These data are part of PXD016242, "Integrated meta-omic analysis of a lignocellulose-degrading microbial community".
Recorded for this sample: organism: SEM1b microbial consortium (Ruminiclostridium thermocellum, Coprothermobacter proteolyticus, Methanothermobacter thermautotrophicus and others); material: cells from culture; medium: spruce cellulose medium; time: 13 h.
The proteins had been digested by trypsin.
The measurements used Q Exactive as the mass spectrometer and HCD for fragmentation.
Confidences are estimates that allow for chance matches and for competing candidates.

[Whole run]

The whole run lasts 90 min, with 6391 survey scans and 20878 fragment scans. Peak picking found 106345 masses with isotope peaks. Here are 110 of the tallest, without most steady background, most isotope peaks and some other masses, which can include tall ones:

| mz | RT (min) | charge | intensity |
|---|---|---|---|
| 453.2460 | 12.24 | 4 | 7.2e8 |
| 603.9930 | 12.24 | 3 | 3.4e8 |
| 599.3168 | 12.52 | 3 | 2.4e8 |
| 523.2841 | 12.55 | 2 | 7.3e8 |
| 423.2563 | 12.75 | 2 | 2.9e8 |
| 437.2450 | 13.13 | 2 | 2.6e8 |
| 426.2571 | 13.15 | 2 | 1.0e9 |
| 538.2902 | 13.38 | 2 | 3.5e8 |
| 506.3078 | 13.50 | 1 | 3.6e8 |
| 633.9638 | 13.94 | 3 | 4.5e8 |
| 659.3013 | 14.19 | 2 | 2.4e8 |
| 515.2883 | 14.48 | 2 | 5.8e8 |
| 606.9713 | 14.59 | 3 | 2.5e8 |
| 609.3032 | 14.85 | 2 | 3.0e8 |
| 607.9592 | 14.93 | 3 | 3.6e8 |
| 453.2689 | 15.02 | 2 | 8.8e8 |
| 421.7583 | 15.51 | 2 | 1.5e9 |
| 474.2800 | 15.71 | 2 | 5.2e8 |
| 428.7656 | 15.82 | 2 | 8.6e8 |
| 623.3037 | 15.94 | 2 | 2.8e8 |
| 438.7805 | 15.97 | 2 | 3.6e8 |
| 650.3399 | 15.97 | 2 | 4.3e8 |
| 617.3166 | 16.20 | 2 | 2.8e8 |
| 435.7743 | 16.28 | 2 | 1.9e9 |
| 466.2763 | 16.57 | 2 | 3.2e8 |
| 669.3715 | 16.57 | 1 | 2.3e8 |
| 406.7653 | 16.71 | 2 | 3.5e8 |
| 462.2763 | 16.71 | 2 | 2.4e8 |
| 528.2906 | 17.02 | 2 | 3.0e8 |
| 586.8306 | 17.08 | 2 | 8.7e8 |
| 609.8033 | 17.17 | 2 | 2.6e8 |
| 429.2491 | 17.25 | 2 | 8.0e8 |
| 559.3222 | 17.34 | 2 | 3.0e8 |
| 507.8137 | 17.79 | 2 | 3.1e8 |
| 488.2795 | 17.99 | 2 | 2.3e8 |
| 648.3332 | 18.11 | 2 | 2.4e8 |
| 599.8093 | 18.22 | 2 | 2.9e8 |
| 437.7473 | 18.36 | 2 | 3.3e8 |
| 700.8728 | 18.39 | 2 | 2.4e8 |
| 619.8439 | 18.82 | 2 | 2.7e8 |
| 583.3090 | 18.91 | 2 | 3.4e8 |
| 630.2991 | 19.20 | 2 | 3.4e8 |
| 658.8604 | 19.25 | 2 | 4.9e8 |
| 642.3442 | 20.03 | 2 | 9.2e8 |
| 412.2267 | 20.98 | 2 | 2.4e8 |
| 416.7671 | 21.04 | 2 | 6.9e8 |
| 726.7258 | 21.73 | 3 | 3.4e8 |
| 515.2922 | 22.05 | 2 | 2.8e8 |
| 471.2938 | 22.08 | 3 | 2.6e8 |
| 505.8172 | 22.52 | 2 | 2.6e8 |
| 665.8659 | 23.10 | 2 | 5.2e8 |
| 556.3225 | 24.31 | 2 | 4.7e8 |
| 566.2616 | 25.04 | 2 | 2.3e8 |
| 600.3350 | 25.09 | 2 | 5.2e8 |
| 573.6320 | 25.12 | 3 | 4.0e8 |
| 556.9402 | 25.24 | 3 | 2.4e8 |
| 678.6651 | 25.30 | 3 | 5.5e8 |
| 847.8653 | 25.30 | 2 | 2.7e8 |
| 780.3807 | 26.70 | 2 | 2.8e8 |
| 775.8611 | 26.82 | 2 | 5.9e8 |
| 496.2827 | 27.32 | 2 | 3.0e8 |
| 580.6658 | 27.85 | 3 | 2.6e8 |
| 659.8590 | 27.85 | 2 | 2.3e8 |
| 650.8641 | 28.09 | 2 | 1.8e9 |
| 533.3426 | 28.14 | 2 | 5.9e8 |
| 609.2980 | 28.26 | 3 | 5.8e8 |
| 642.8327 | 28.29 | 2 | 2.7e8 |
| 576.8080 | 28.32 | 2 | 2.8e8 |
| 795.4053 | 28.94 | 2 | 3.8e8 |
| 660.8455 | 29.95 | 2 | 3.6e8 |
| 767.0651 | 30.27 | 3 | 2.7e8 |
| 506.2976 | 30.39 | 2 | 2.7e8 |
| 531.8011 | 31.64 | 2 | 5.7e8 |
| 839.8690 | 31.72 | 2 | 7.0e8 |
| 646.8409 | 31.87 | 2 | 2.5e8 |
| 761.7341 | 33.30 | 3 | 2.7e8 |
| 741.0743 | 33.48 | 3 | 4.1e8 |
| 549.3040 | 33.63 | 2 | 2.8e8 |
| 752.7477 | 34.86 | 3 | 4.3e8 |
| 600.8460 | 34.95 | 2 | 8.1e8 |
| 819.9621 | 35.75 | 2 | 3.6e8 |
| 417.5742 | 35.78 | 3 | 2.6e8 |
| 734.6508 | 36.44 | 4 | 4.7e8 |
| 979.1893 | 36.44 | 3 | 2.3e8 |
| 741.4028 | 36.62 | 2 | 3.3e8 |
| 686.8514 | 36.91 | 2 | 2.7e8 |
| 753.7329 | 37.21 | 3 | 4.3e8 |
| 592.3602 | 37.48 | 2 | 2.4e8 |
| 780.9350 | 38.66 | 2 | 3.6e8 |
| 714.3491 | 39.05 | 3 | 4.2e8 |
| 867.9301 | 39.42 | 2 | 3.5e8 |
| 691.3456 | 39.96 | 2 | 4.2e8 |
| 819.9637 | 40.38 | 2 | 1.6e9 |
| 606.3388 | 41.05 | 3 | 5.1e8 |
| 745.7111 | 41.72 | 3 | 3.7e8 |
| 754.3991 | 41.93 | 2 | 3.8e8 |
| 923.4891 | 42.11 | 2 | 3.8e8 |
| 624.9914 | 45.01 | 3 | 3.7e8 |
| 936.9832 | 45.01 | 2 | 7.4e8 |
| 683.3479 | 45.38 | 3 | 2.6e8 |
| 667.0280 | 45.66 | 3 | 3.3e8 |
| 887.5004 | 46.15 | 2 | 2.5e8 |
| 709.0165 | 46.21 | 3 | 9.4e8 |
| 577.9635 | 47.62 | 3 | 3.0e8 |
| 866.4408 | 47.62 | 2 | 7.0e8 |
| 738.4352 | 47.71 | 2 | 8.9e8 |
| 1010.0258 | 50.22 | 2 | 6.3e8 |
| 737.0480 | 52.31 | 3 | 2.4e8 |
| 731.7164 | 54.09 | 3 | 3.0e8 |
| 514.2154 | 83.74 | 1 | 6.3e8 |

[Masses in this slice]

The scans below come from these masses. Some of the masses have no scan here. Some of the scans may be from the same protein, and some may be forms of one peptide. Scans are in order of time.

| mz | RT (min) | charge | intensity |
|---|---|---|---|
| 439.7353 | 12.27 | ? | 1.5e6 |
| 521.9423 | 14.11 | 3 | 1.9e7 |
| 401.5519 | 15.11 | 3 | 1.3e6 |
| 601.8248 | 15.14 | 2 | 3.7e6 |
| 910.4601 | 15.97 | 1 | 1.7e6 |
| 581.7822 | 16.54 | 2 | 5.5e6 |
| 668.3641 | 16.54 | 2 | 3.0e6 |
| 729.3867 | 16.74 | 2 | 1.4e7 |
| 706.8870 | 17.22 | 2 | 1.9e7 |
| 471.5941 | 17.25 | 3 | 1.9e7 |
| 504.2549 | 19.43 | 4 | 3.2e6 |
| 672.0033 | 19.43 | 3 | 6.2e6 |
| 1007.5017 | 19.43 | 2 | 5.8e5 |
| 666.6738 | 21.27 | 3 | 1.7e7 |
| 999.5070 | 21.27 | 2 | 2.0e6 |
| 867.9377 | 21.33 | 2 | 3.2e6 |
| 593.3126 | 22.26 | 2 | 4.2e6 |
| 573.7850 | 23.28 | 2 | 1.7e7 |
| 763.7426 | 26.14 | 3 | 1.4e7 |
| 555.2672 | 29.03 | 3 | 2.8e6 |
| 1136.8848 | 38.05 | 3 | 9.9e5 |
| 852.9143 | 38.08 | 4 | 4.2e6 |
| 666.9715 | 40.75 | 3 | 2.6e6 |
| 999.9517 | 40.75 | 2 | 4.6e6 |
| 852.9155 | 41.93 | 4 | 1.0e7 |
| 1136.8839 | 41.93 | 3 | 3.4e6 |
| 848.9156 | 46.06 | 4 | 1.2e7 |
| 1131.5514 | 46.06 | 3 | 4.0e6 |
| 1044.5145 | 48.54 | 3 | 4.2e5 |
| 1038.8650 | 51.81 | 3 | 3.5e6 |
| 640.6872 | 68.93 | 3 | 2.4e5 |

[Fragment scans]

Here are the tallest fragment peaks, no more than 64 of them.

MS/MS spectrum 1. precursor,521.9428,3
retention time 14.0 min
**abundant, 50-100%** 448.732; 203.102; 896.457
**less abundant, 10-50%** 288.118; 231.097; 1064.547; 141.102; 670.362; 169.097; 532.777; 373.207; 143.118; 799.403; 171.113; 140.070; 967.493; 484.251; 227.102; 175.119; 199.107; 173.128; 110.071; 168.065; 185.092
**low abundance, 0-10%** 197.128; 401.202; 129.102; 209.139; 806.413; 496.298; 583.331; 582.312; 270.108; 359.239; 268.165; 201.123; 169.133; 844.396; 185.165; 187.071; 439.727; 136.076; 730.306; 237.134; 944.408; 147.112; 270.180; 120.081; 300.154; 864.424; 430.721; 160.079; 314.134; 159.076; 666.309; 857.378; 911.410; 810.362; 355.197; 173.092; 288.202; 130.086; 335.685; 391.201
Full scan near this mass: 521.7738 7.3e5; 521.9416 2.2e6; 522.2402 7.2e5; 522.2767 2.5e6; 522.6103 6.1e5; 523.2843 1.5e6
Annotated peaks: {"y1": 175.12, "y2": 288.20, "y3": 359.24, "y4": 496.30, "y5": 583.33, "y6": 670.36, "y6(2+)": 335.69, "y7": 799.40, "y8": 896.46, "y8(2+)": 448.73, "y9": 967.49, "y9(2+)": 484.25, "y10": 1064.55, "y10(2+)": 532.78, "y11(2+)": 582.31, "b2": 231.10, "b3": 288.12, "b4": 401.20, "y7-H2O(2+)": 391.20, "y8-H2O(2+)": 439.73, "b3-H2O": 270.11, "a2": 203.10, "a4": 373.21, "internal-PA-CO": 141.10, "internal-GI-CO": 143.12, "internal-EG-CO": 159.08, "internal-PA": 169.10, "internal-VP-CO": 169.13, "internal-GI": 171.11, "internal-EG": 187.07, "internal-VP": 197.13, "internal-PE-CO": 199.11, "internal-PE": 227.10, "internal-VPA": 268.17, "internal-GIV": 270.18, "internal-EGI": 300.15, "internal-PES": 314.13, "imm H": 110.07}
First choice: TEGIVPAPESSHAIR, 0.99
From: Tryptophan synthase beta chain (trpB, A3DER4, Acetivibrio thermocellus)

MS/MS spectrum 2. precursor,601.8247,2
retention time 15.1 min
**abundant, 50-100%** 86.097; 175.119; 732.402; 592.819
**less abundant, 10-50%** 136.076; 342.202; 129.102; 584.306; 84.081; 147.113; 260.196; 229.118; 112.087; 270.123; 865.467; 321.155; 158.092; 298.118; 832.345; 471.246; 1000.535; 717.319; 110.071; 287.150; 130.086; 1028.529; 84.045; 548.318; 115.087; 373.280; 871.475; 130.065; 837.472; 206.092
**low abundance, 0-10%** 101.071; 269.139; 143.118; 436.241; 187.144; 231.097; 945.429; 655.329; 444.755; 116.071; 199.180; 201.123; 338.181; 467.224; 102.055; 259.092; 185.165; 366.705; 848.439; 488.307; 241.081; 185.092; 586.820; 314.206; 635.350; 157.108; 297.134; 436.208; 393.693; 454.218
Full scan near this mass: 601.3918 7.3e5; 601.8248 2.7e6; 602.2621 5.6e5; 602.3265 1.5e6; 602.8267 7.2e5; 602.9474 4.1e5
Annotated peaks: {"y1": 175.12, "y2": 338.18, "y4": 548.32, "y5": 635.35, "y6": 732.40, "y6(2+)": 366.71, "y7(2+)": 444.76, "b3": 471.25, "b5": 655.33, "b7": 865.47, "b8": 1028.53, "y1-H2O": 157.11, "y1-NH3": 158.09, "y2-NH3": 321.16, "y7-NH3": 871.48, "y7-NH3(2+)": 436.24, "b2-H2O": 297.13, "b2-NH3": 298.12, "b3-NH3": 454.22, "b7-NH3": 848.44, "a1": 101.07, "a2": 287.15, "a7": 837.47, "a8": 1000.54, "parent-H2O(2+)": 592.82, "internal-PS": 185.09, "imm Q-NH3": 84.05, "imm L/I": 86.10, "imm R-NH3": 112.09, "imm Y": 136.08}
First choice: QWRPSPLYR, 0.99
From: Tryptophan synthase beta chain (trpB, A3DER4, Acetivibrio thermocellus)

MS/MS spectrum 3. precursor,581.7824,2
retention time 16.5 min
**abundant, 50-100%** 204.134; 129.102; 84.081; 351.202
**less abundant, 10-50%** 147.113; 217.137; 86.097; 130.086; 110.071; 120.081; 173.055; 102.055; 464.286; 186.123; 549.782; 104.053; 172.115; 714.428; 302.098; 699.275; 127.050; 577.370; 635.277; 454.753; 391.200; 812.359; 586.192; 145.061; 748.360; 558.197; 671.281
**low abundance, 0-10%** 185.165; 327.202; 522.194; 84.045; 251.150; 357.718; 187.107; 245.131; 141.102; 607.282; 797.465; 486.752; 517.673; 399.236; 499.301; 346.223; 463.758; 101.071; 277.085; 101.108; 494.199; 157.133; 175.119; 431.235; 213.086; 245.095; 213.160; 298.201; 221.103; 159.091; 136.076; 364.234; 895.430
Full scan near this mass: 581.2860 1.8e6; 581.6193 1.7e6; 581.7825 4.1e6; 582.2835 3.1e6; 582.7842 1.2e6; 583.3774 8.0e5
Annotated peaks: {"y1": 147.11, "y2": 204.13, "y3": 351.20, "y4": 464.29, "y5": 577.37, "y6": 714.43, "y6(2+)": 357.72, "y7(2+)": 431.24, "b2": 173.06, "b3": 302.10, "b5": 586.19, "b6": 699.28, "b7": 812.36, "y1-H2O": 129.10, "y1-NH3": 130.09, "y2-H2O": 186.12, "y2-NH3": 187.11, "y7-CH4SO": 797.47, "y7-CH4SO(2+)": 399.24, "y8-H2O(2+)": 486.75, "b5-CH4SO": 522.19, "b6-CH4SO": 635.28, "b7-CH4SO": 748.36, "b8-CH4SO": 895.43, "a2": 145.06, "a5": 558.20, "a6": 671.28, "parent-CH4SO(2+)": 549.78, "internal-HL": 251.15, "internal-EM[+15.9949]": 277.09, "internal-HLL": 364.23, "imm E-H2O": 84.05, "imm K-NH3": 84.08, "imm L/I": 86.10, "imm K": 101.11, "imm E": 102.06, "imm M": 104.05, "imm H": 110.07, "imm F": 120.08}
First choice: GDEM[+15.9949]HLLFGK, 0.99
From: ABC transporter related protein (Cthe_1862, A3DGK4, Acetivibrio thermocellus)

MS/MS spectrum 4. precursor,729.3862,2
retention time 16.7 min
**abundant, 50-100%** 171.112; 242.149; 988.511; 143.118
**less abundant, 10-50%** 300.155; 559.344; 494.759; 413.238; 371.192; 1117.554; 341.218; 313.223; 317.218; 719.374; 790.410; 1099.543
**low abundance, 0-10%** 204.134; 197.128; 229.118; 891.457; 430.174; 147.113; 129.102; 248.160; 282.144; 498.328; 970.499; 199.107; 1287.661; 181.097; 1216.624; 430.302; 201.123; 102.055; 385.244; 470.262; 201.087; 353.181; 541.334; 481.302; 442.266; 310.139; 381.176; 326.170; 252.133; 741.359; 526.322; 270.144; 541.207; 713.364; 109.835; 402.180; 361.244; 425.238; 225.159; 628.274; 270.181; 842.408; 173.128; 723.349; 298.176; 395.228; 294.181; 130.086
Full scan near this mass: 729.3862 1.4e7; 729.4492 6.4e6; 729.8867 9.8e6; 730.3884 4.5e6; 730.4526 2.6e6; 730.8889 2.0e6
Annotated peaks: {"y1": 147.11, "y2": 248.16, "y3": 361.24, "y5": 559.34, "y6": 719.37, "y7": 790.41, "y8": 891.46, "y9": 988.51, "y9(2+)": 494.76, "y10": 1117.55, "y11": 1216.62, "y12": 1287.66, "b2": 171.11, "b3": 242.15, "b4": 341.22, "b5": 470.26, "y1-H2O": 129.10, "y1-NH3": 130.09, "y5-H2O": 541.33, "y9-H2O": 970.50, "y10-H2O": 1099.54, "a2": 143.12, "a4": 313.22, "a5": 442.27, "internal-PT-H2O": 181.10, "internal-PT": 199.11, "internal-VE-CO": 201.12, "internal-VE": 229.12, "internal-PTA-H2O": 252.13, "internal-PTA": 270.14, "internal-VAV": 270.18, "internal-AVE-H2O": 282.14, "internal-AVE": 300.16, "internal-VEP": 326.17, "internal-PTLT": 413.24, "internal-PTAC[+57.0215]": 430.17, "internal-PTAC[+57.0215]PT": 628.27, "imm E": 102.06}
First choice: AVAVEPTAC[+57.0215]PTLTK, 0.99
From: Tryptophan synthase beta chain (trpB, A3DER4, Acetivibrio thermocellus)

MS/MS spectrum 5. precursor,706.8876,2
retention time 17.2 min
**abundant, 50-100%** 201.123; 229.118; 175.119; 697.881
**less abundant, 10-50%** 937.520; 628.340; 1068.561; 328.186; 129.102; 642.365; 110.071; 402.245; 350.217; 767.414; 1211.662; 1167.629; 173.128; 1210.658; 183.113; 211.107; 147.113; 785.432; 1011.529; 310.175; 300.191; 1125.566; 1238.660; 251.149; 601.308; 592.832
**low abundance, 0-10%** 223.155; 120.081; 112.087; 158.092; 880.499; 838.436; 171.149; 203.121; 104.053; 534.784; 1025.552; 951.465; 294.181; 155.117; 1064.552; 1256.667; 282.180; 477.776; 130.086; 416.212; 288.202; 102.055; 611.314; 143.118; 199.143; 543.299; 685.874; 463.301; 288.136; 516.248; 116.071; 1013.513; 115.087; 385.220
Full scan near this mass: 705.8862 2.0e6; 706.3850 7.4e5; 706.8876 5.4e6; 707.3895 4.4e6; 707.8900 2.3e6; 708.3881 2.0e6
Annotated peaks: {"y1": 175.12, "y2": 288.20, "y3": 402.25, "y5": 628.34, "y8(2+)": 477.78, "y9(2+)": 543.30, "y10(2+)": 592.83, "y11(2+)": 642.37, "b2": 229.12, "b3": 328.19, "b5": 516.25, "b7": 785.43, "b9": 1011.53, "b10": 1125.57, "b11": 1238.66, "y1-NH3": 158.09, "y3-NH3": 385.22, "y7-NH3": 880.50, "y8-NH3": 937.52, "y9-NH3": 1068.56, "y9-NH3(2+)": 534.78, "y10-NH3": 1167.63, "b2-H2O": 211.11, "b3-H2O": 310.18, "b7-H2O": 767.41, "a1": 102.06, "a2": 201.12, "a3": 300.19, "a11": 1210.66, "parent-H2O(2+)": 697.88, "internal-VV-CO": 171.15, "internal-VV": 199.14, "internal-VMG": 288.14, "imm M": 104.05, "imm R-NH3": 112.09, "a11 13C": 1211.66}
First choice: EVVMGIRPENIR, 0.99
From: ABC transporter related protein (Cthe_1862, A3DGK4, Acetivibrio thermocellus)

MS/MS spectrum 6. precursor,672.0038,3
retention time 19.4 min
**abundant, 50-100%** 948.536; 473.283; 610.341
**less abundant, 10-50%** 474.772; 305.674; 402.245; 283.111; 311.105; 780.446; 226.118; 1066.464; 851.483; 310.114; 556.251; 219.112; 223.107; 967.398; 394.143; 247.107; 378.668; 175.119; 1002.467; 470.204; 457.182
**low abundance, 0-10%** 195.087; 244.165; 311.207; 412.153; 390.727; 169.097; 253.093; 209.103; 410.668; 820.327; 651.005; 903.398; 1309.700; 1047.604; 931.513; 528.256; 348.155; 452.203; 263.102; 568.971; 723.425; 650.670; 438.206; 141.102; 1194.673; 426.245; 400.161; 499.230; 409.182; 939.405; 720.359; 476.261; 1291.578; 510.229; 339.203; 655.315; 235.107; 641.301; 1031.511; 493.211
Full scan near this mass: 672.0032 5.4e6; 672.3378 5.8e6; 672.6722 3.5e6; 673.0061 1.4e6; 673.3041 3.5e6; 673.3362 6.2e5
Annotated peaks: {"y1": 175.12, "y4": 402.25, "y5": 473.28, "y6": 610.34, "y6(2+)": 305.67, "y7": 723.43, "y8": 780.45, "y8(2+)": 390.73, "y9": 851.48, "y9(2+)": 426.25, "y10": 948.54, "y10(2+)": 474.77, "y11": 1047.60, "y12": 1194.67, "y13": 1309.70, "b2": 311.11, "b3": 412.15, "b7": 820.33, "b7(2+)": 410.67, "b8": 967.40, "b9": 1066.46, "b12": 1291.58, "y10-NH3": 931.51, "b2-CH4SO": 247.11, "b3-CH4SO": 348.16, "b3-H2O": 394.14, "b4-H2O": 493.21, "b6-CH4SO": 641.30, "b8-CH4SO": 903.40, "b9-CH4SO": 1002.47, "a2": 283.11, "a8": 939.41, "parent-CH4SO(3+)": 650.67, "internal-PA-CO": 141.10, "internal-PA": 169.10, "internal-GH": 195.09, "internal-HA": 209.10, "internal-PAG": 226.12, "internal-DF-CO": 235.11, "internal-HD": 253.09, "internal-DF": 263.10, "internal-GHD": 310.11, "internal-PAGI": 339.20, "internal-HDF": 400.16, "internal-VGHD": 409.18, "internal-GHDF": 457.18, "internal-PAGIH": 476.26, "internal-HDFV": 499.23, "parent-CH4SO(3+) 13C": 651.01}
First choice: M[+15.9949]YTVGHDFVPAGIHAGGLR, 0.99
From: Tryptophan synthase beta chain (trpB, A3DER4, Acetivibrio thermocellus)

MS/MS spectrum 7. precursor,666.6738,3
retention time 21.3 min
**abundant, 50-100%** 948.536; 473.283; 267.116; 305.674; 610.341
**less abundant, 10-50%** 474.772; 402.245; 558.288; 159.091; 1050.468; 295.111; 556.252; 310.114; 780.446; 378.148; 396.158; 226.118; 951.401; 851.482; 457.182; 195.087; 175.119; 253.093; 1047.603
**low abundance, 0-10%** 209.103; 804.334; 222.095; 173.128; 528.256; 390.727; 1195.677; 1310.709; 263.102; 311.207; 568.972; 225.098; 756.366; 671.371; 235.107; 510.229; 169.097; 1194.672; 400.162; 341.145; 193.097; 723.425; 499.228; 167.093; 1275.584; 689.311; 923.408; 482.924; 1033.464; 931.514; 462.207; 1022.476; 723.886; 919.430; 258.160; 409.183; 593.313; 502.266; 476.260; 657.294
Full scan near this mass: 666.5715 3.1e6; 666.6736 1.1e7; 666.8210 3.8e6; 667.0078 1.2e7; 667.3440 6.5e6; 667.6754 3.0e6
Compared with scan 6, the neutral mass is about 15.99 Da lighter. Recurring here: that scan's y7, y8, y8(2+), y9, y10, y10(2+), y11 and y12. Moved by the same mass: scan 6's b2 to 295.11, b3 to 396.16, b7 to 804.33, b8 to 951.40, b9 to 1050.47.
Annotated peaks: {"y1": 175.12, "y4": 402.25, "y5": 473.28, "y6": 610.34, "y6(2+)": 305.67, "y7": 723.43, "y8": 780.45, "y8(2+)": 390.73, "y9": 851.48, "y10": 948.54, "y10(2+)": 474.77, "y11": 1047.60, "y12": 1194.67, "y14(2+)": 723.89, "b2": 295.11, "b3": 396.16, "b6": 689.31, "b7": 804.33, "b8": 951.40, "b9": 1050.47, "b12": 1275.58, "y6-NH3": 593.31, "y10-NH3": 931.51, "b3-H2O": 378.15, "a2": 267.12, "a8": 923.41, "a9": 1022.48, "internal-GH-CO": 167.09, "internal-PA": 169.10, "internal-GH": 195.09, "internal-HA": 209.10, "internal-HD-CO": 225.10, "internal-PAG": 226.12, "internal-DF-CO": 235.11, "internal-HD": 253.09, "internal-DF": 263.10, "internal-GHD": 310.11, "internal-HDF": 400.16, "internal-VGHD": 409.18, "internal-GHDF": 457.18, "internal-PAGIH": 476.26, "internal-HDFV": 499.23, "y12 13C": 1195.68}
First choice: MYTVGHDFVPAGIHAGGLR, 0.99
From: Tryptophan synthase beta chain (trpB, A3DER4, Acetivibrio thermocellus)

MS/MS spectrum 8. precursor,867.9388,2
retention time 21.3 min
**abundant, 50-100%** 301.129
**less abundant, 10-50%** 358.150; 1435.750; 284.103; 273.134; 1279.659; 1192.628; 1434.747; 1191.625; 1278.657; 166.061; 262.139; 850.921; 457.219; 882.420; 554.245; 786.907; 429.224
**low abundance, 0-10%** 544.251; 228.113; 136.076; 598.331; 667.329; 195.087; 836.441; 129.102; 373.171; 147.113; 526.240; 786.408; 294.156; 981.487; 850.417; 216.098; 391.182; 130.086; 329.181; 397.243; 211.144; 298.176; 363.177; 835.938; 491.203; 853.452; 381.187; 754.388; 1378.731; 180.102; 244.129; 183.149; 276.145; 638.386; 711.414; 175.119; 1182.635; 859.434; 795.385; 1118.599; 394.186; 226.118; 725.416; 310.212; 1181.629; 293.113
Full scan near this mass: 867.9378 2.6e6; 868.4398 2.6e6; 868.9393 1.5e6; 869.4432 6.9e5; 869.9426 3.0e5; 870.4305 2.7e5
Annotated peaks: {"y1": 147.11, "y2": 262.14, "y3": 391.18, "y4": 554.25, "y5": 667.33, "y6": 795.39, "y7": 882.42, "y8": 981.49, "y10": 1191.63, "y11": 1278.66, "y13": 1434.75, "y14(2+)": 786.41, "b2": 301.13, "b3": 358.15, "b4": 457.22, "b5": 544.25, "b7": 754.39, "b8": 853.45, "b11": 1181.63, "y1-H2O": 129.10, "y1-NH3": 130.09, "y2-H2O": 244.13, "y3-H2O": 373.17, "b5-H2O": 526.24, "a2": 273.13, "a4": 429.22, "internal-PI-CO": 183.15, "internal-HG": 195.09, "internal-PI": 211.14, "internal-SQ": 216.10, "internal-YE": 293.11, "internal-HGV": 294.16, "internal-SPI": 298.18, "internal-PIV": 310.21, "internal-SQL": 329.18, "internal-HGVS": 381.19, "internal-VSPI": 397.24, "internal-PIVSQL": 638.39, "imm Y": 136.08, "y14(2+) 13C": 786.91, "b11 13C": 1182.64, "y10 13C": 1192.63, "y11 13C": 1279.66, "y13 13C": 1435.75}
First choice: YHGVSPIVSQLYEDK, 0.99
From: Tryptophan synthase beta chain (trpB, A3DER4, Acetivibrio thermocellus)

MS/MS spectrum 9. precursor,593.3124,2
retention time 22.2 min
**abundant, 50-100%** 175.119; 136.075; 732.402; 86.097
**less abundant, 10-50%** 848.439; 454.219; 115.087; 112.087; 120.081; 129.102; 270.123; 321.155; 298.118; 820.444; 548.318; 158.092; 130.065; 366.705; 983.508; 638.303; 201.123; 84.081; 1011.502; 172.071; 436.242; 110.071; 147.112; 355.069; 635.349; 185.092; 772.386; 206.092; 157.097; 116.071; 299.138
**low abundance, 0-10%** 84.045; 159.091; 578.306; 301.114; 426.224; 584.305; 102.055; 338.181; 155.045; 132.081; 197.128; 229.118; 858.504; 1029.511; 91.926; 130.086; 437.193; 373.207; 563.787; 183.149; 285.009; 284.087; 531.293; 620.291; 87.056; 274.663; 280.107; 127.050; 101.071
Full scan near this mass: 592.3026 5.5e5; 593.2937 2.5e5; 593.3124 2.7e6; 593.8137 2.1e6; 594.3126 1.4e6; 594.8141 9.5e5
Relative to scan 2, this peptide measures about 17.02 Da lighter. Recurring here: scan 2's y1, y2, y4, y5, y6 and y6(2+). Shifted by that mass: scan 2's b3 to 454.22, b5 to 638.30, b7 to 848.44, b8 to 1011.50.
Annotated peaks: {"y1": 175.12, "y2": 338.18, "y4": 548.32, "y4(2+)": 274.66, "y5": 635.35, "y6": 732.40, "y6(2+)": 366.71, "b2": 298.12, "b3": 454.22, "b5": 638.30, "b7": 848.44, "b8": 1011.50, "y1-NH3": 158.09, "y2-NH3": 321.16, "y4-NH3": 531.29, "y7-NH3(2+)": 436.24, "b2-H2O": 280.11, "b3-NH3": 437.19, "b5-H2O": 620.29, "a1": 84.05, "a2": 270.12, "a3": 426.22, "a7": 820.44, "a8": 983.51, "parent-H2O(2+)": 584.31, "internal-PS-CO": 157.10, "internal-PS": 185.09, "imm L/I": 86.10, "imm Q": 101.07, "imm R-NH3": 112.09, "imm Y": 136.08, "imm W": 159.09}
First choice: [-17.0265]-QWRPSPLYR, 0.99
From: Tryptophan synthase beta chain (trpB, A3DER4, Acetivibrio thermocellus)

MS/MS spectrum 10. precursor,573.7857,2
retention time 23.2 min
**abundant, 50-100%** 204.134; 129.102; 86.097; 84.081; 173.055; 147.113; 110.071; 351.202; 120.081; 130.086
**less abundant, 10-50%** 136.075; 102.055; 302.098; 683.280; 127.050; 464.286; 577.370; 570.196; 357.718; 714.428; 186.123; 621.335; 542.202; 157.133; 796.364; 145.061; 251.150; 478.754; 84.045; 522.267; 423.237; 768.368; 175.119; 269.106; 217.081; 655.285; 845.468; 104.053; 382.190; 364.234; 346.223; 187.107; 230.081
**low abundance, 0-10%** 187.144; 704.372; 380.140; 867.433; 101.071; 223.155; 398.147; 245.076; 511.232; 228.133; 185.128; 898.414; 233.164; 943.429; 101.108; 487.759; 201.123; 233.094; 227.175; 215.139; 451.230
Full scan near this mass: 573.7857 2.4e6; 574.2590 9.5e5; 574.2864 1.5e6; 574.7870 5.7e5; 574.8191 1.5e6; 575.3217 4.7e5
Compared with scan 3, this peptide measures about 15.99 Da lighter. Shared peaks include scan 3's b3, y1, y2, y3, y4, y5, y6 and y6(2+). Moved by the same mass, divided by the ion's charge: scan 3's b5 to 570.20, b6 to 683.28, b7 to 796.36, y7(2+) to 423.24.
Annotated peaks: {"y1": 147.11, "y2": 204.13, "y3": 351.20, "y4": 464.29, "y5": 577.37, "y6": 714.43, "y6(2+)": 357.72, "y7": 845.47, "y7(2+)": 423.24, "y8(2+)": 487.76, "b2": 173.06, "b3": 302.10, "b5": 570.20, "b6": 683.28, "b7": 796.36, "b8": 943.43, "y1-H2O": 129.10, "y1-NH3": 130.09, "y2-H2O": 186.12, "y2-NH3": 187.11, "y8-H2O(2+)": 478.75, "a2": 145.06, "a5": 542.20, "a6": 655.29, "a7": 768.37, "internal-DE-CO": 217.08, "internal-HL-CO": 223.16, "internal-LL": 227.18, "internal-DE": 245.08, "internal-HL": 251.15, "internal-MH": 269.11, "internal-HLL": 364.23, "internal-EMH-H2O": 380.14, "internal-MHL": 382.19, "internal-EMH": 398.15, "internal-EMHL": 511.23, "imm E-H2O": 84.05, "imm K-NH3": 84.08, "imm L/I": 86.10, "imm K": 101.11, "imm E": 102.06, "imm M": 104.05, "imm H": 110.07, "imm F": 120.08}
First choice: GDEMHLLFGK, 0.99
From: ABC transporter related protein (Cthe_1862, A3DGK4, Acetivibrio thermocellus)

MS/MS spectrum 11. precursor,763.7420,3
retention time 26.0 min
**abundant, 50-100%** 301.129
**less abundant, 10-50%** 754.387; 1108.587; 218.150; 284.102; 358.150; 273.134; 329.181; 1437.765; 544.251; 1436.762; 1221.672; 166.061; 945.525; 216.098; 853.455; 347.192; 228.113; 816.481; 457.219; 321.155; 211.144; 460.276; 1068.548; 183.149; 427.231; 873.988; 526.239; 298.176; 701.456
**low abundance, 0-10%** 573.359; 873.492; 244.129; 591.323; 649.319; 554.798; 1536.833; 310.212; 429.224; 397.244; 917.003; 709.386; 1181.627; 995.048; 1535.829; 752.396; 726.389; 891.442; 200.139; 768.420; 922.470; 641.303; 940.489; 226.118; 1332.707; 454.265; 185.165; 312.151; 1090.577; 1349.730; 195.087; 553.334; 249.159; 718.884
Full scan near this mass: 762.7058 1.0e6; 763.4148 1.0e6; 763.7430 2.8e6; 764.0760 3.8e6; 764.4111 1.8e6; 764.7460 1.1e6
Compared with scan 8, the neutral mass is about 554.34 Da heavier. Recurring here: scan 8's b2, b3, b4, b5, b7, b8 and b11. Moved by the same mass: that scan's y1 to 701.46 (y6 here), y2 to 816.48 (y7 here), y3 to 945.53 (y8 here), y4 to 1108.59 (y9 here), y5 to 1221.67 (y10 here).
Annotated peaks: {"y2": 218.15, "y3": 347.19, "y4": 460.28, "y5": 573.36, "y6": 701.46, "y7": 816.48, "y8": 945.53, "y9": 1108.59, "y9(2+)": 554.80, "y10": 1221.67, "y11": 1349.73, "y12": 1436.76, "y12(2+)": 718.88, "y13": 1535.83, "y13(2+)": 768.42, "y15(2+)": 873.49, "y16(2+)": 917.00, "y18(2+)": 995.05, "y19(3+)": 709.39, "b2": 301.13, "b3": 358.15, "b4": 457.22, "b5": 544.25, "b6": 641.30, "b6(2+)": 321.16, "b7": 754.39, "b8": 853.46, "b8(2+)": 427.23, "b9": 940.49, "b10": 1068.55, "b11": 1181.63, "b11(2+)": 591.32, "y2-H2O": 200.14, "y3-H2O": 329.18, "y9-H2O": 1090.58, "y11-NH3": 1332.71, "b5-H2O": 526.24, "b6-H2O(2+)": 312.15, "b9-H2O": 922.47, "a2": 273.13, "a4": 429.22, "a7": 726.39, "internal-PI-CO": 183.15, "internal-HG": 195.09, "internal-PI": 211.14, "internal-SQ": 216.10, "internal-DK": 244.13, "internal-SPI": 298.18, "internal-PIV": 310.21, "internal-VSPI": 397.24, "y15(2+) 13C": 873.99, "y12 13C": 1437.77, "y13 13C": 1536.83}
First choice: YHGVSPIVSQLYEDKLIEAK, 0.99
From: Tryptophan synthase beta chain (trpB, A3DER4, Acetivibrio thermocellus)

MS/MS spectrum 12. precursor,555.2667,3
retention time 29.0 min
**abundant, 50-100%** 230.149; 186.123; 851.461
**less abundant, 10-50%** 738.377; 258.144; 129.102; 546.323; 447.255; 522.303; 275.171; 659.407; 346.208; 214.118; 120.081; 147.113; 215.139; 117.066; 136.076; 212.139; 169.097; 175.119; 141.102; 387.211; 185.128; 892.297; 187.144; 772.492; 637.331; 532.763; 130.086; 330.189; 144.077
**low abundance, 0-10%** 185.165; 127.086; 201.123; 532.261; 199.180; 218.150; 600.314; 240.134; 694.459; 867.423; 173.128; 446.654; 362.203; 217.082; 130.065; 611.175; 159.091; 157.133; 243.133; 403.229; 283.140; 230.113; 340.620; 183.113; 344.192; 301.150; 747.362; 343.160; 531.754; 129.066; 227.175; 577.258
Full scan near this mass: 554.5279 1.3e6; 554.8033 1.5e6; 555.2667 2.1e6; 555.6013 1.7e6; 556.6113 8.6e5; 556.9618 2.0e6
Annotated peaks: no assignments
First choice: no reliable match

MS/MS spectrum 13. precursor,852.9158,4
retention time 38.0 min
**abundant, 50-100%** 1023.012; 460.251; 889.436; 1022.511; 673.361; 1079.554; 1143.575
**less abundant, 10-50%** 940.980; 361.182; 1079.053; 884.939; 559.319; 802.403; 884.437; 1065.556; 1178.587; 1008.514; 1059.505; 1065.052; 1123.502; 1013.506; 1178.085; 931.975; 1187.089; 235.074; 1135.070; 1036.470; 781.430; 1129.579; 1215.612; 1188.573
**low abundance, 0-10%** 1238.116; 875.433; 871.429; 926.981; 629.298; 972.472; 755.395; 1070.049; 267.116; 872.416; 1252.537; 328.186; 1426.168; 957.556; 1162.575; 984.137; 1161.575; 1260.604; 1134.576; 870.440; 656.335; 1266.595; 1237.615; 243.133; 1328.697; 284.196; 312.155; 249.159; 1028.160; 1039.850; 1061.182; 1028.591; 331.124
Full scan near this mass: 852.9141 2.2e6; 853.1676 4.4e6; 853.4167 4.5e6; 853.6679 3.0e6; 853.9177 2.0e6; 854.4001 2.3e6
Annotated peaks: {"y3": 361.18, "y4": 460.25, "y5": 559.32, "y6": 673.36, "y7": 802.40, "y8": 889.44, "y9": 1036.47, "y10": 1123.50, "y11": 1252.54, "y25(3+)": 984.14, "b3": 328.19, "b13(2+)": 755.40, "b15(2+)": 884.44, "b16(2+)": 940.98, "b17(2+)": 1022.51, "b18(2+)": 1079.05, "b19(2+)": 1143.58, "b20(2+)": 1187.09, "b21(2+)": 1260.60, "y6-NH3": 656.34, "y8-H2O": 871.43, "y8-NH3": 872.42, "y9-CH4SO": 972.47, "y10-CH4SO": 1059.51, "b15-H2O(2+)": 875.43, "b16-H2O(2+)": 931.98, "b17-H2O(2+)": 1013.51, "b18-H2O(2+)": 1070.05, "b19-H2O(2+)": 1134.58, "b19-NH3(2+)": 1135.07, "b20-H2O(2+)": 1178.09, "internal-SM[+15.9949]": 235.07, "internal-EI": 243.13, "internal-SEN": 331.12, "b15(2+) 13C": 884.94, "b17(2+) 13C": 1023.01, "b18(2+) 13C": 1079.55, "b20-H2O(2+) 13C": 1178.59}
First choice: EVVMGIRPENIRDEEIYLESM[+15.9949]SENVVEGR, 0.99
From: ABC transporter related protein (Cthe_1862, A3DGK4, Acetivibrio thermocellus)

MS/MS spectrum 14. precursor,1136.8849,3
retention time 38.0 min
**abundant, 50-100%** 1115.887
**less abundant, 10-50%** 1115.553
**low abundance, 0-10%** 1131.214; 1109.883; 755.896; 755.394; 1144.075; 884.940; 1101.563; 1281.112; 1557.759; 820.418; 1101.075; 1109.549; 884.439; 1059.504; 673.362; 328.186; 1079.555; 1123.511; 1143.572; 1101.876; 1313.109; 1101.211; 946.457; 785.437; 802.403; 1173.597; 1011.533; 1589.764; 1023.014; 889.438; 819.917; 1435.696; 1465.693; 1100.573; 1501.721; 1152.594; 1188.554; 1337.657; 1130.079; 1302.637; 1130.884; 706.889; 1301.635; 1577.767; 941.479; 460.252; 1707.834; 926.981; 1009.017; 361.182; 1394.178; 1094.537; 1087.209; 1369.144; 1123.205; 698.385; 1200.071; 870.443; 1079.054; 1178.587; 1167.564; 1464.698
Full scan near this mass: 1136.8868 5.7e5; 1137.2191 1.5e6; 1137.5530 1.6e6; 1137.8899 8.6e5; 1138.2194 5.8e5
The same neutral mass as scan 13, in a different charge state and at about the same time. Recurring here: scan 13's b18(2+), b19(2+), y3, y4, y6, y7, y8 and y10.
Annotated peaks: {"y3": 361.18, "y4": 460.25, "y6": 673.36, "y7": 802.40, "y8": 889.44, "y10": 1123.51, "b3": 328.19, "b7": 785.44, "b9": 1011.53, "b13(2+)": 755.39, "b14(2+)": 819.92, "b15(2+)": 884.44, "b18(2+)": 1079.05, "b19(2+)": 1143.57, "y10-CH4SO": 1059.50, "y11-CH4SO": 1188.55, "y12-CH4SO": 1301.64, "y13-CH4SO": 1464.70, "b20-NH3(2+)": 1178.59, "parent-CH4SO(3+)": 1115.55, "parent-H2O(3+)": 1130.88, "parent-NH3(3+)": 1131.21, "b13(2+) 13C": 755.90, "b14(2+) 13C": 820.42, "b15(2+) 13C": 884.94, "b18(2+) 13C": 1079.56, "b19(2+) 13C": 1144.08, "y12-CH4SO 13C": 1302.64, "y13-CH4SO 13C": 1465.69}
First choice: EVVMGIRPENIRDEEIYLESM[+15.9949]SENVVEGR, 0.90
From: ABC transporter related protein (Cthe_1862, A3DGK4, Acetivibrio thermocellus)

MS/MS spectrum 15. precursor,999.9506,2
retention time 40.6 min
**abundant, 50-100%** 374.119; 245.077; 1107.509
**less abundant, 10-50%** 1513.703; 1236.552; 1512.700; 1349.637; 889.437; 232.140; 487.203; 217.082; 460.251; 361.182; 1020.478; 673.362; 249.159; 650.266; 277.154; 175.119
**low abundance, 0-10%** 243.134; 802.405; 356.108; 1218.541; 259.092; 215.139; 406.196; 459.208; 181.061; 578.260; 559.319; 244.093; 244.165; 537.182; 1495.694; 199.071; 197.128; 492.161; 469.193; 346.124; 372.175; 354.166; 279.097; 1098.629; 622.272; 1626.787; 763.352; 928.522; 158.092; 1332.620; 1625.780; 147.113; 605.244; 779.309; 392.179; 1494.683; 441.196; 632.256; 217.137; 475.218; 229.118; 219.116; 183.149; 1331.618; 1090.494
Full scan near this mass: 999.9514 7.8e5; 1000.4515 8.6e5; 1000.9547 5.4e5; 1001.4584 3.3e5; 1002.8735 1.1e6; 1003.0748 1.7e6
Relative to scan 14, this peptide measures about 1409.75 Da lighter. Recurring here: that scan's y3, y4, y6, y7 and y8.
Annotated peaks: {"y1": 175.12, "y2": 232.14, "y3": 361.18, "y4": 460.25, "y5": 559.32, "y6": 673.36, "y7": 802.41, "y8": 889.44, "y9": 1020.48, "y10": 1107.51, "y11": 1236.55, "y12": 1349.64, "y13": 1512.70, "y14": 1625.78, "b2": 245.08, "b3": 374.12, "b4": 487.20, "b5": 650.27, "b6": 763.35, "y1-NH3": 158.09, "y11-H2O": 1218.54, "y12-H2O": 1331.62, "y12-NH3": 1332.62, "y13-H2O": 1494.68, "b3-H2O": 356.11, "b4-H2O": 469.19, "b5-H2O": 632.26, "a2": 217.08, "a3": 346.12, "a4": 459.21, "a5": 622.27, "internal-EI-CO": 215.14, "internal-VE": 229.12, "internal-EI": 243.13, "internal-EN": 244.09, "internal-IY-CO": 249.16, "internal-EE": 259.09, "internal-IY": 277.15, "internal-EEI-H2O": 354.17, "internal-EEI": 372.18, "internal-EIY": 406.20, "y13-H2O 13C": 1495.69, "y13 13C": 1513.70, "y14 13C": 1626.79}
First choice: DEEIYLESMSENVVEGR, 0.99
From: ABC transporter related protein (Cthe_1862, A3DGK4, Acetivibrio thermocellus)

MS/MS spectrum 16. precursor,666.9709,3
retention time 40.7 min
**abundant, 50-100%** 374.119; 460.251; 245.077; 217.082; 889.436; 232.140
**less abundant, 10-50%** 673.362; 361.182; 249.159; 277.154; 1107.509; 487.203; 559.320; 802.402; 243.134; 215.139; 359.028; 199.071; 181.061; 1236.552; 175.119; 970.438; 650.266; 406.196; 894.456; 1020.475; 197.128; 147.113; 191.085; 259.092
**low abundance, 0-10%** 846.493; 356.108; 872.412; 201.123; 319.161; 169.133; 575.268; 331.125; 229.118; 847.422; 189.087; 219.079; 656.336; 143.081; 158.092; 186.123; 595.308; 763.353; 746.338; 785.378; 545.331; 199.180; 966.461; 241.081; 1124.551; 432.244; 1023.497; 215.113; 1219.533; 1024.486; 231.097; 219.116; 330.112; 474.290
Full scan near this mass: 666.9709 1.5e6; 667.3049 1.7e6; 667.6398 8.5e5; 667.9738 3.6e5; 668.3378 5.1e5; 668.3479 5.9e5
Same neutral mass as scan 15, in a different charge state and at about the same time. The peaks in common include that scan's y4, y5, y6, y7, y8, y9, y10 and y11.
Annotated peaks: {"y1": 175.12, "y2": 232.14, "y3": 361.18, "y4": 460.25, "y5": 559.32, "y6": 673.36, "y7": 802.40, "y8": 889.44, "y9": 1020.48, "y10": 1107.51, "y11": 1236.55, "b2": 245.08, "b3": 374.12, "b4": 487.20, "b5": 650.27, "b6": 763.35, "y1-NH3": 158.09, "y2-NH3": 215.11, "y6-NH3": 656.34, "y7-NH3": 785.38, "y8-NH3": 872.41, "y11-NH3": 1219.53, "b3-H2O": 356.11, "a2": 217.08, "internal-SM-CO": 191.09, "internal-VE-CO": 201.12, "internal-EI-CO": 215.14, "internal-SM": 219.08, "internal-VE": 229.12, "internal-EE-CO": 231.10, "internal-EE-H2O": 241.08, "internal-EI": 243.13, "internal-IY-CO": 249.16, "internal-EE": 259.09, "internal-IY": 277.15, "internal-SEN": 331.13, "internal-EIY": 406.20}
First choice: DEEIYLESMSENVVEGR, 0.99
From: ABC transporter related protein (Cthe_1862, A3DGK4, Acetivibrio thermocellus)

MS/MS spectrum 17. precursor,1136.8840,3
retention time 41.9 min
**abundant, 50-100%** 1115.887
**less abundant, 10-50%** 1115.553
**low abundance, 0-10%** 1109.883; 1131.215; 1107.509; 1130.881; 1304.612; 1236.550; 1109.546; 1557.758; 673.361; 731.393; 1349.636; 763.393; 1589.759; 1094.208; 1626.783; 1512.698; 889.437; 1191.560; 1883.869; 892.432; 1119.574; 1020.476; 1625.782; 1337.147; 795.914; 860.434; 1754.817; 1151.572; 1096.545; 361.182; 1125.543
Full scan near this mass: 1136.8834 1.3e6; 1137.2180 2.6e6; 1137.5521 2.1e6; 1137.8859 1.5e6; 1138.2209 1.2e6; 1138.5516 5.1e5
Same precursor as scan 14, but 4 min later. A modification may sit on another residue here, which would move the fragments between the two sites. The peaks in common include scan 14's y3, y6 and y8.
Annotated peaks: {"y3": 361.18, "y6": 673.36, "y8": 889.44, "y9": 1020.48, "y10": 1107.51, "y11": 1236.55, "y12": 1349.64, "y13": 1512.70, "y14": 1625.78, "y15": 1754.82, "y16": 1883.87, "y20(2+)": 1191.56, "y22(2+)": 1304.61, "b13(2+)": 763.39, "b15(2+)": 892.43, "b19(2+)": 1151.57, "y19-H2O(2+)": 1125.54, "parent-CH4SO(3+)": 1115.55, "parent-H2O(3+)": 1130.88, "parent-NH3(3+)": 1131.22, "parent-CH4SO(3+) 13C": 1115.89, "y14 13C": 1626.78}
First choice: EVVM[+15.9949]GIRPENIRDEEIYLESMSENVVEGR, 0.90
From: ABC transporter related protein (Cthe_1862, A3DGK4, Acetivibrio thermocellus)

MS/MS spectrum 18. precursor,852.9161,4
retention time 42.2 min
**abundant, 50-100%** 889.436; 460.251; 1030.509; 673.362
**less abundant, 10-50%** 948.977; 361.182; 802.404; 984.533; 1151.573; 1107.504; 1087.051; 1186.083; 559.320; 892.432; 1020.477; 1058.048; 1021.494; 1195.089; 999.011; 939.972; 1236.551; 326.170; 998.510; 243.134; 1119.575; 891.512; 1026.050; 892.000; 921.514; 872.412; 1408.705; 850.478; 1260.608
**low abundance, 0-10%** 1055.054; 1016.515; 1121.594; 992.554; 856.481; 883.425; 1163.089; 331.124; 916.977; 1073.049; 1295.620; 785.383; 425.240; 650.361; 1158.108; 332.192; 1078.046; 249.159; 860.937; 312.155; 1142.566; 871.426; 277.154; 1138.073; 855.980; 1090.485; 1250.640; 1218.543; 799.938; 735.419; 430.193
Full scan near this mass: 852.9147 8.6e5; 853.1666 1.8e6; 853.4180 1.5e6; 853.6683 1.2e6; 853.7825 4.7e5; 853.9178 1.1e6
The same precursor as scan 13, but 4 min later. A modification may sit on another residue here, which would move the fragments between the two sites. The peaks in common include scan 13's b21(2+), y3, y4, y5, y6, y7 and y8.
Annotated peaks: {"y3": 361.18, "y4": 460.25, "y5": 559.32, "y6": 673.36, "y7": 802.40, "y8": 889.44, "y9": 1020.48, "y10": 1107.50, "y11": 1236.55, "b15(2+)": 892.43, "b16(2+)": 948.98, "b17(2+)": 1030.51, "b18(2+)": 1087.05, "b19(2+)": 1151.57, "b20(2+)": 1195.09, "b21(2+)": 1260.61, "y7-NH3": 785.38, "y8-H2O": 871.43, "y8-NH3": 872.41, "y10-NH3": 1090.49, "y11-H2O": 1218.54, "b15-H2O(2+)": 883.43, "b16-H2O(2+)": 939.97, "b17-H2O(2+)": 1021.49, "b18-H2O(2+)": 1078.05, "b19-H2O(2+)": 1142.57, "b20-H2O(2+)": 1186.08, "b22-NH3(2+)": 1295.62, "internal-EI": 243.13, "internal-IY-CO": 249.16, "internal-IY": 277.15, "internal-SEN": 331.12, "internal-SENV": 430.19}
First choice: EVVM[+15.9949]GIRPENIRDEEIYLESMSENVVEGR, 0.90
From: ABC transporter related protein (Cthe_1862, A3DGK4, Acetivibrio thermocellus)

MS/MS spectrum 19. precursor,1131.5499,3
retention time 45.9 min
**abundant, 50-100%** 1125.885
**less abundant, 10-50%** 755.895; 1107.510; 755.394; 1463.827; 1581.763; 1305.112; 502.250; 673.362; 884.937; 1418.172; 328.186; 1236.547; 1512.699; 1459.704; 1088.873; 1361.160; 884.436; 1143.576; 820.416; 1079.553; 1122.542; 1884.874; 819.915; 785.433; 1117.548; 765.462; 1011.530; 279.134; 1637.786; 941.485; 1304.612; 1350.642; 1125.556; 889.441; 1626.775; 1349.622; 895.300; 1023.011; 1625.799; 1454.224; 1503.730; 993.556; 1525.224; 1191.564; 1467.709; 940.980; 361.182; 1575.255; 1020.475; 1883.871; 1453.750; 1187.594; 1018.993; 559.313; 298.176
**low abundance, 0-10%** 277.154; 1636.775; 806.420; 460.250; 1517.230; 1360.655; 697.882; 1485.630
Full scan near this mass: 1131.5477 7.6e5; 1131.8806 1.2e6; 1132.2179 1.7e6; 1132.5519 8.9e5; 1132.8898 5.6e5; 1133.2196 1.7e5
Compared with scan 17, this peptide measures about 16.00 Da lighter. The peaks in common include scan 17's y9, y10, y11, y12, y13, y16, y20(2+) and y22(2+). Moved by the same mass, divided by the ion's charge: that scan's b13(2+) to 755.39, b15(2+) to 884.44, b19(2+) to 1143.58.
Annotated peaks: {"y3": 361.18, "y4": 460.25, "y6": 673.36, "y8": 889.44, "y9": 1020.48, "y10": 1107.51, "y11": 1236.55, "y12": 1349.62, "y13": 1512.70, "y16": 1883.87, "y20(2+)": 1191.56, "y22(2+)": 1304.61, "y25(2+)": 1467.71, "b3": 328.19, "b7": 785.43, "b9": 1011.53, "b12(2+)": 697.88, "b13(2+)": 755.39, "b14(2+)": 819.92, "b15(2+)": 884.44, "b16(2+)": 940.98, "b19(2+)": 1143.58, "b23(2+)": 1360.66, "parent-NH3(3+)": 1125.89, "internal-IY": 277.15, "b13(2+) 13C": 755.90, "b14(2+) 13C": 820.42, "b15(2+) 13C": 884.94, "b16(2+) 13C": 941.49, "y22(2+) 13C": 1305.11, "b23(2+) 13C": 1361.16, "y16 13C": 1884.87}
First choice: EVVMGIRPENIRDEEIYLESMSENVVEGR, 0.99
From: ABC transporter related protein (Cthe_1862, A3DGK4, Acetivibrio thermocellus)

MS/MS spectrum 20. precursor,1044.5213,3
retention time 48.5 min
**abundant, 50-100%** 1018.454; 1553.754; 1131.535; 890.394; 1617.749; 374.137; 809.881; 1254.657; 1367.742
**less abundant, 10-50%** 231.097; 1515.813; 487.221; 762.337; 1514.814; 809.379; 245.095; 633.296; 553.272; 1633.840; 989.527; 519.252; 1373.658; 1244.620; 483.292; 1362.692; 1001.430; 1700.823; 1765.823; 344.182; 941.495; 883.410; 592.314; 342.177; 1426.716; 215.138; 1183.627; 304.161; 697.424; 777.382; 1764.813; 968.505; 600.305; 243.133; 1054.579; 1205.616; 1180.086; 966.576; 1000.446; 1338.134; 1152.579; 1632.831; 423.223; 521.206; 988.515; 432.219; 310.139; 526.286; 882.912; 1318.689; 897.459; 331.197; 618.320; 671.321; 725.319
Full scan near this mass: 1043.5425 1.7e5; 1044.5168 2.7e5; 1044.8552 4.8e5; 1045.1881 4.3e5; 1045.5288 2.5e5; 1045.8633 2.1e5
Annotated peaks: {"y2": 304.16, "y3": 432.22, "y4": 519.25, "y5": 633.30, "y6": 762.34, "y7": 890.39, "y8": 1018.45, "y9": 1131.54, "y10": 1244.62, "y11": 1373.66, "y13": 1617.75, "y13(2+)": 809.38, "y14": 1764.81, "y14(2+)": 882.91, "b5": 483.29, "b7": 697.42, "b9": 941.50, "b10": 1054.58, "b11": 1183.63, "b11(2+)": 592.31, "b12": 1254.66, "b13": 1367.74, "b14": 1514.81, "y8-H2O": 1000.45, "y8-NH3": 1001.43, "y13-CH4SO": 1553.75, "y13-CH4SO(2+)": 777.38, "y14-CH4SO": 1700.82, "internal-TL": 215.14, "internal-EL": 243.13, "internal-PM[+15.9949]": 245.10, "internal-PM[+15.9949]E": 374.14, "internal-PM[+15.9949]EL": 487.22, "internal-FPM[+15.9949]E": 521.21, "internal-PVTLD": 526.29, "internal-PM[+15.9949]ELI": 600.31, "y13(2+) 13C": 809.88, "y14(2+) 13C": 883.41, "b14 13C": 1515.81, "y14 13C": 1765.82}
First choice: TGKPVTLDELQ[+0.9840]AIFPM[+15.9949]ELIQQENSQER, 0.95
From: Tryptophan synthase beta chain (trpB, A3DER4, Acetivibrio thermocellus)

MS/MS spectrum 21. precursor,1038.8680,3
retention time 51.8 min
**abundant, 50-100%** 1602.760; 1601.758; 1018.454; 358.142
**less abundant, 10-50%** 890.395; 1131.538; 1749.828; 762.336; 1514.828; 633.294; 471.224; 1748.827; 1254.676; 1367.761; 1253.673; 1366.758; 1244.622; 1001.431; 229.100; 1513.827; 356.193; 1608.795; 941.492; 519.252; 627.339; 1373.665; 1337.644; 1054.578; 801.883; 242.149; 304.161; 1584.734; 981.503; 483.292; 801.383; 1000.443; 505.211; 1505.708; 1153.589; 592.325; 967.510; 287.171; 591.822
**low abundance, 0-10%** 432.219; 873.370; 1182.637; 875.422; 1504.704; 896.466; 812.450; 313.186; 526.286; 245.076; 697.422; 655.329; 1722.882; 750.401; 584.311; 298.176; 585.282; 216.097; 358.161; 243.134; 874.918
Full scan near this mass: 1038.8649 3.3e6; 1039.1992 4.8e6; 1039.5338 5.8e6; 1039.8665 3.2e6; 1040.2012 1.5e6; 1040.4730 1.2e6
Against scan 20, this peptide measures about 16.96 Da lighter. Recurring here: that scan's y4, y5, y6, y7, y8, y9, y10 and y11.
Annotated peaks: {"y2": 304.16, "y3": 432.22, "y4": 519.25, "y5": 633.29, "y6": 762.34, "y7": 890.40, "y8": 1018.45, "y9": 1131.54, "y10": 1244.62, "y11": 1373.67, "y12": 1504.70, "y13": 1601.76, "y13(2+)": 801.38, "y14": 1748.83, "y14(2+)": 874.92, "b3": 287.17, "b5": 483.29, "b5(2+)": 242.15, "b7": 697.42, "b8": 812.45, "b9": 941.49, "b10": 1054.58, "b11": 1182.64, "b11(2+)": 591.82, "b12": 1253.67, "b12(2+)": 627.34, "b13": 1366.76, "b14": 1513.83, "y7-NH3": 873.37, "y8-H2O": 1000.44, "y8-NH3": 1001.43, "y13-NH3": 1584.73, "internal-SQ": 216.10, "internal-PM": 229.10, "internal-EL": 243.13, "internal-DE": 245.08, "internal-PVT": 298.18, "internal-LQA": 313.19, "internal-PME": 358.14, "internal-LDE": 358.16, "internal-PMEL": 471.22, "internal-FPME": 505.21, "internal-PVTLD": 526.29, "internal-PMELI": 584.31, "internal-PVTLDE": 655.33, "b11(2+) 13C": 592.33, "y13(2+) 13C": 801.88, "y14(2+) 13C": 875.42, "b12 13C": 1254.68, "b13 13C": 1367.76, "y12 13C": 1505.71, "b14 13C": 1514.83, "y13 13C": 1602.76, "y14 13C": 1749.83}
First choice: TGKPVTLDELQAIFPMELIQQENSQER, 0.99
From: Tryptophan synthase beta chain (trpB, A3DER4, Acetivibrio thermocellus)

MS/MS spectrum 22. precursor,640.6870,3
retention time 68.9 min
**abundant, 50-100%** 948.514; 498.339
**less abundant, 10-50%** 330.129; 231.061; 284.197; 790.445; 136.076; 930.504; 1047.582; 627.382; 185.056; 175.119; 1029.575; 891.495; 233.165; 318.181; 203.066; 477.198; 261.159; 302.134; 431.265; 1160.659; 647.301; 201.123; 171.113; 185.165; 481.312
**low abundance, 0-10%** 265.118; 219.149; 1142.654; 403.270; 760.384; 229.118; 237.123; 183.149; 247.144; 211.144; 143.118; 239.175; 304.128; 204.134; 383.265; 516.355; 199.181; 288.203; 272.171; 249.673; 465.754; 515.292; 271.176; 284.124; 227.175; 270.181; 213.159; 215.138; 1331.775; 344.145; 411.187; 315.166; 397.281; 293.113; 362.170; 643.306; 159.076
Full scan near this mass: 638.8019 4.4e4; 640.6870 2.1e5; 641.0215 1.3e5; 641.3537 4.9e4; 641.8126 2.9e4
Annotated peaks: no assignments
First choice: unassigned

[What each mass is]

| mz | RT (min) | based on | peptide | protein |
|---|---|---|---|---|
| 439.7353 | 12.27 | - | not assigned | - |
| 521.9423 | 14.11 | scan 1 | TEGIVPAPESSHAIR | trpB |
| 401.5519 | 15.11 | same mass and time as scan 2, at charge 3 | QWRPSPLYR | trpB |
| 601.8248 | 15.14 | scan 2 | QWRPSPLYR | trpB |
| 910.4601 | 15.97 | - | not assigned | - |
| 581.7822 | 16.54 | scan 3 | GDEM[+15.9949]HLLFGK | ABC transporter related protein (A3DGK4) |
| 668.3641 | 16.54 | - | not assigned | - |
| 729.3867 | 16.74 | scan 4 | AVAVEPTAC[+57.0215]PTLTK | trpB |
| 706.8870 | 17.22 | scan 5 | EVVMGIRPENIR | ABC transporter related protein (A3DGK4) |
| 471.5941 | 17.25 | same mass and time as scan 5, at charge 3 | EVVMGIRPENIR | ABC transporter related protein (A3DGK4) |
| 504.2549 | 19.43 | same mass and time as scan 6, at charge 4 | M[+15.9949]YTVGHDFVPAGIHAGGLR | trpB |
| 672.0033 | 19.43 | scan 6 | M[+15.9949]YTVGHDFVPAGIHAGGLR | trpB |
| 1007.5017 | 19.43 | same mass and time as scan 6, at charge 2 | M[+15.9949]YTVGHDFVPAGIHAGGLR | trpB |
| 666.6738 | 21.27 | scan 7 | MYTVGHDFVPAGIHAGGLR | trpB |
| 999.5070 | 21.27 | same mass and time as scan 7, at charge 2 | MYTVGHDFVPAGIHAGGLR | trpB |
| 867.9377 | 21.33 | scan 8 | YHGVSPIVSQLYEDK | trpB |
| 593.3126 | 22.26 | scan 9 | [-17.0265]-QWRPSPLYR | trpB |
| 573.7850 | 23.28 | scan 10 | GDEMHLLFGK | ABC transporter related protein (A3DGK4) |
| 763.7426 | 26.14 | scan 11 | YHGVSPIVSQLYEDKLIEAK | trpB |
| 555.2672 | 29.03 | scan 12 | not assigned | - |
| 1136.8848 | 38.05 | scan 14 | EVVMGIRPENIRDEEIYLESM[+15.9949]SENVVEGR | ABC transporter related protein (A3DGK4) |
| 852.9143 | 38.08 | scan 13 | EVVMGIRPENIRDEEIYLESM[+15.9949]SENVVEGR | ABC transporter related protein (A3DGK4) |
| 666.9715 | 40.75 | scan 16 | DEEIYLESMSENVVEGR | ABC transporter related protein (A3DGK4) |
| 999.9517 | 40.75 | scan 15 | DEEIYLESMSENVVEGR | ABC transporter related protein (A3DGK4) |
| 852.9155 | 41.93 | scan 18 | EVVM[+15.9949]GIRPENIRDEEIYLESMSENVVEGR | ABC transporter related protein (A3DGK4) |
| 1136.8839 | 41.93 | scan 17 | EVVM[+15.9949]GIRPENIRDEEIYLESMSENVVEGR | ABC transporter related protein (A3DGK4) |
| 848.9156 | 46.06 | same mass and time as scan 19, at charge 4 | EVVMGIRPENIRDEEIYLESMSENVVEGR | ABC transporter related protein (A3DGK4) |
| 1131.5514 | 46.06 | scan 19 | EVVMGIRPENIRDEEIYLESMSENVVEGR | ABC transporter related protein (A3DGK4) |
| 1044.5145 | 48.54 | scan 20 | TGKPVTLDELQ[+0.9840]AIFPM[+15.9949]ELIQQENSQER | trpB |
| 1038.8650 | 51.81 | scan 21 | TGKPVTLDELQAIFPMELIQQENSQER | trpB |
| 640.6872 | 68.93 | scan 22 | not assigned | - |

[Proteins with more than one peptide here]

- Scans 1, 2, 4, 6, 7, 8, 9, 11, 20 and 21: 7 peptides of Tryptophan synthase beta chain (trpB, A3DER4, Acetivibrio thermocellus). These scans cover residues 39-65, 79-87, 291-304, 323-361 and 378-392 of its 454 residues.
- Scans 3, 5, 10, 13, 14, 15, 16, 17, 18 and 19: 4 peptides of ABC transporter related protein (Cthe_1862, A3DGK4, Acetivibrio thermocellus). These scans cover residues 251-260 and 282-310 of its 370 residues.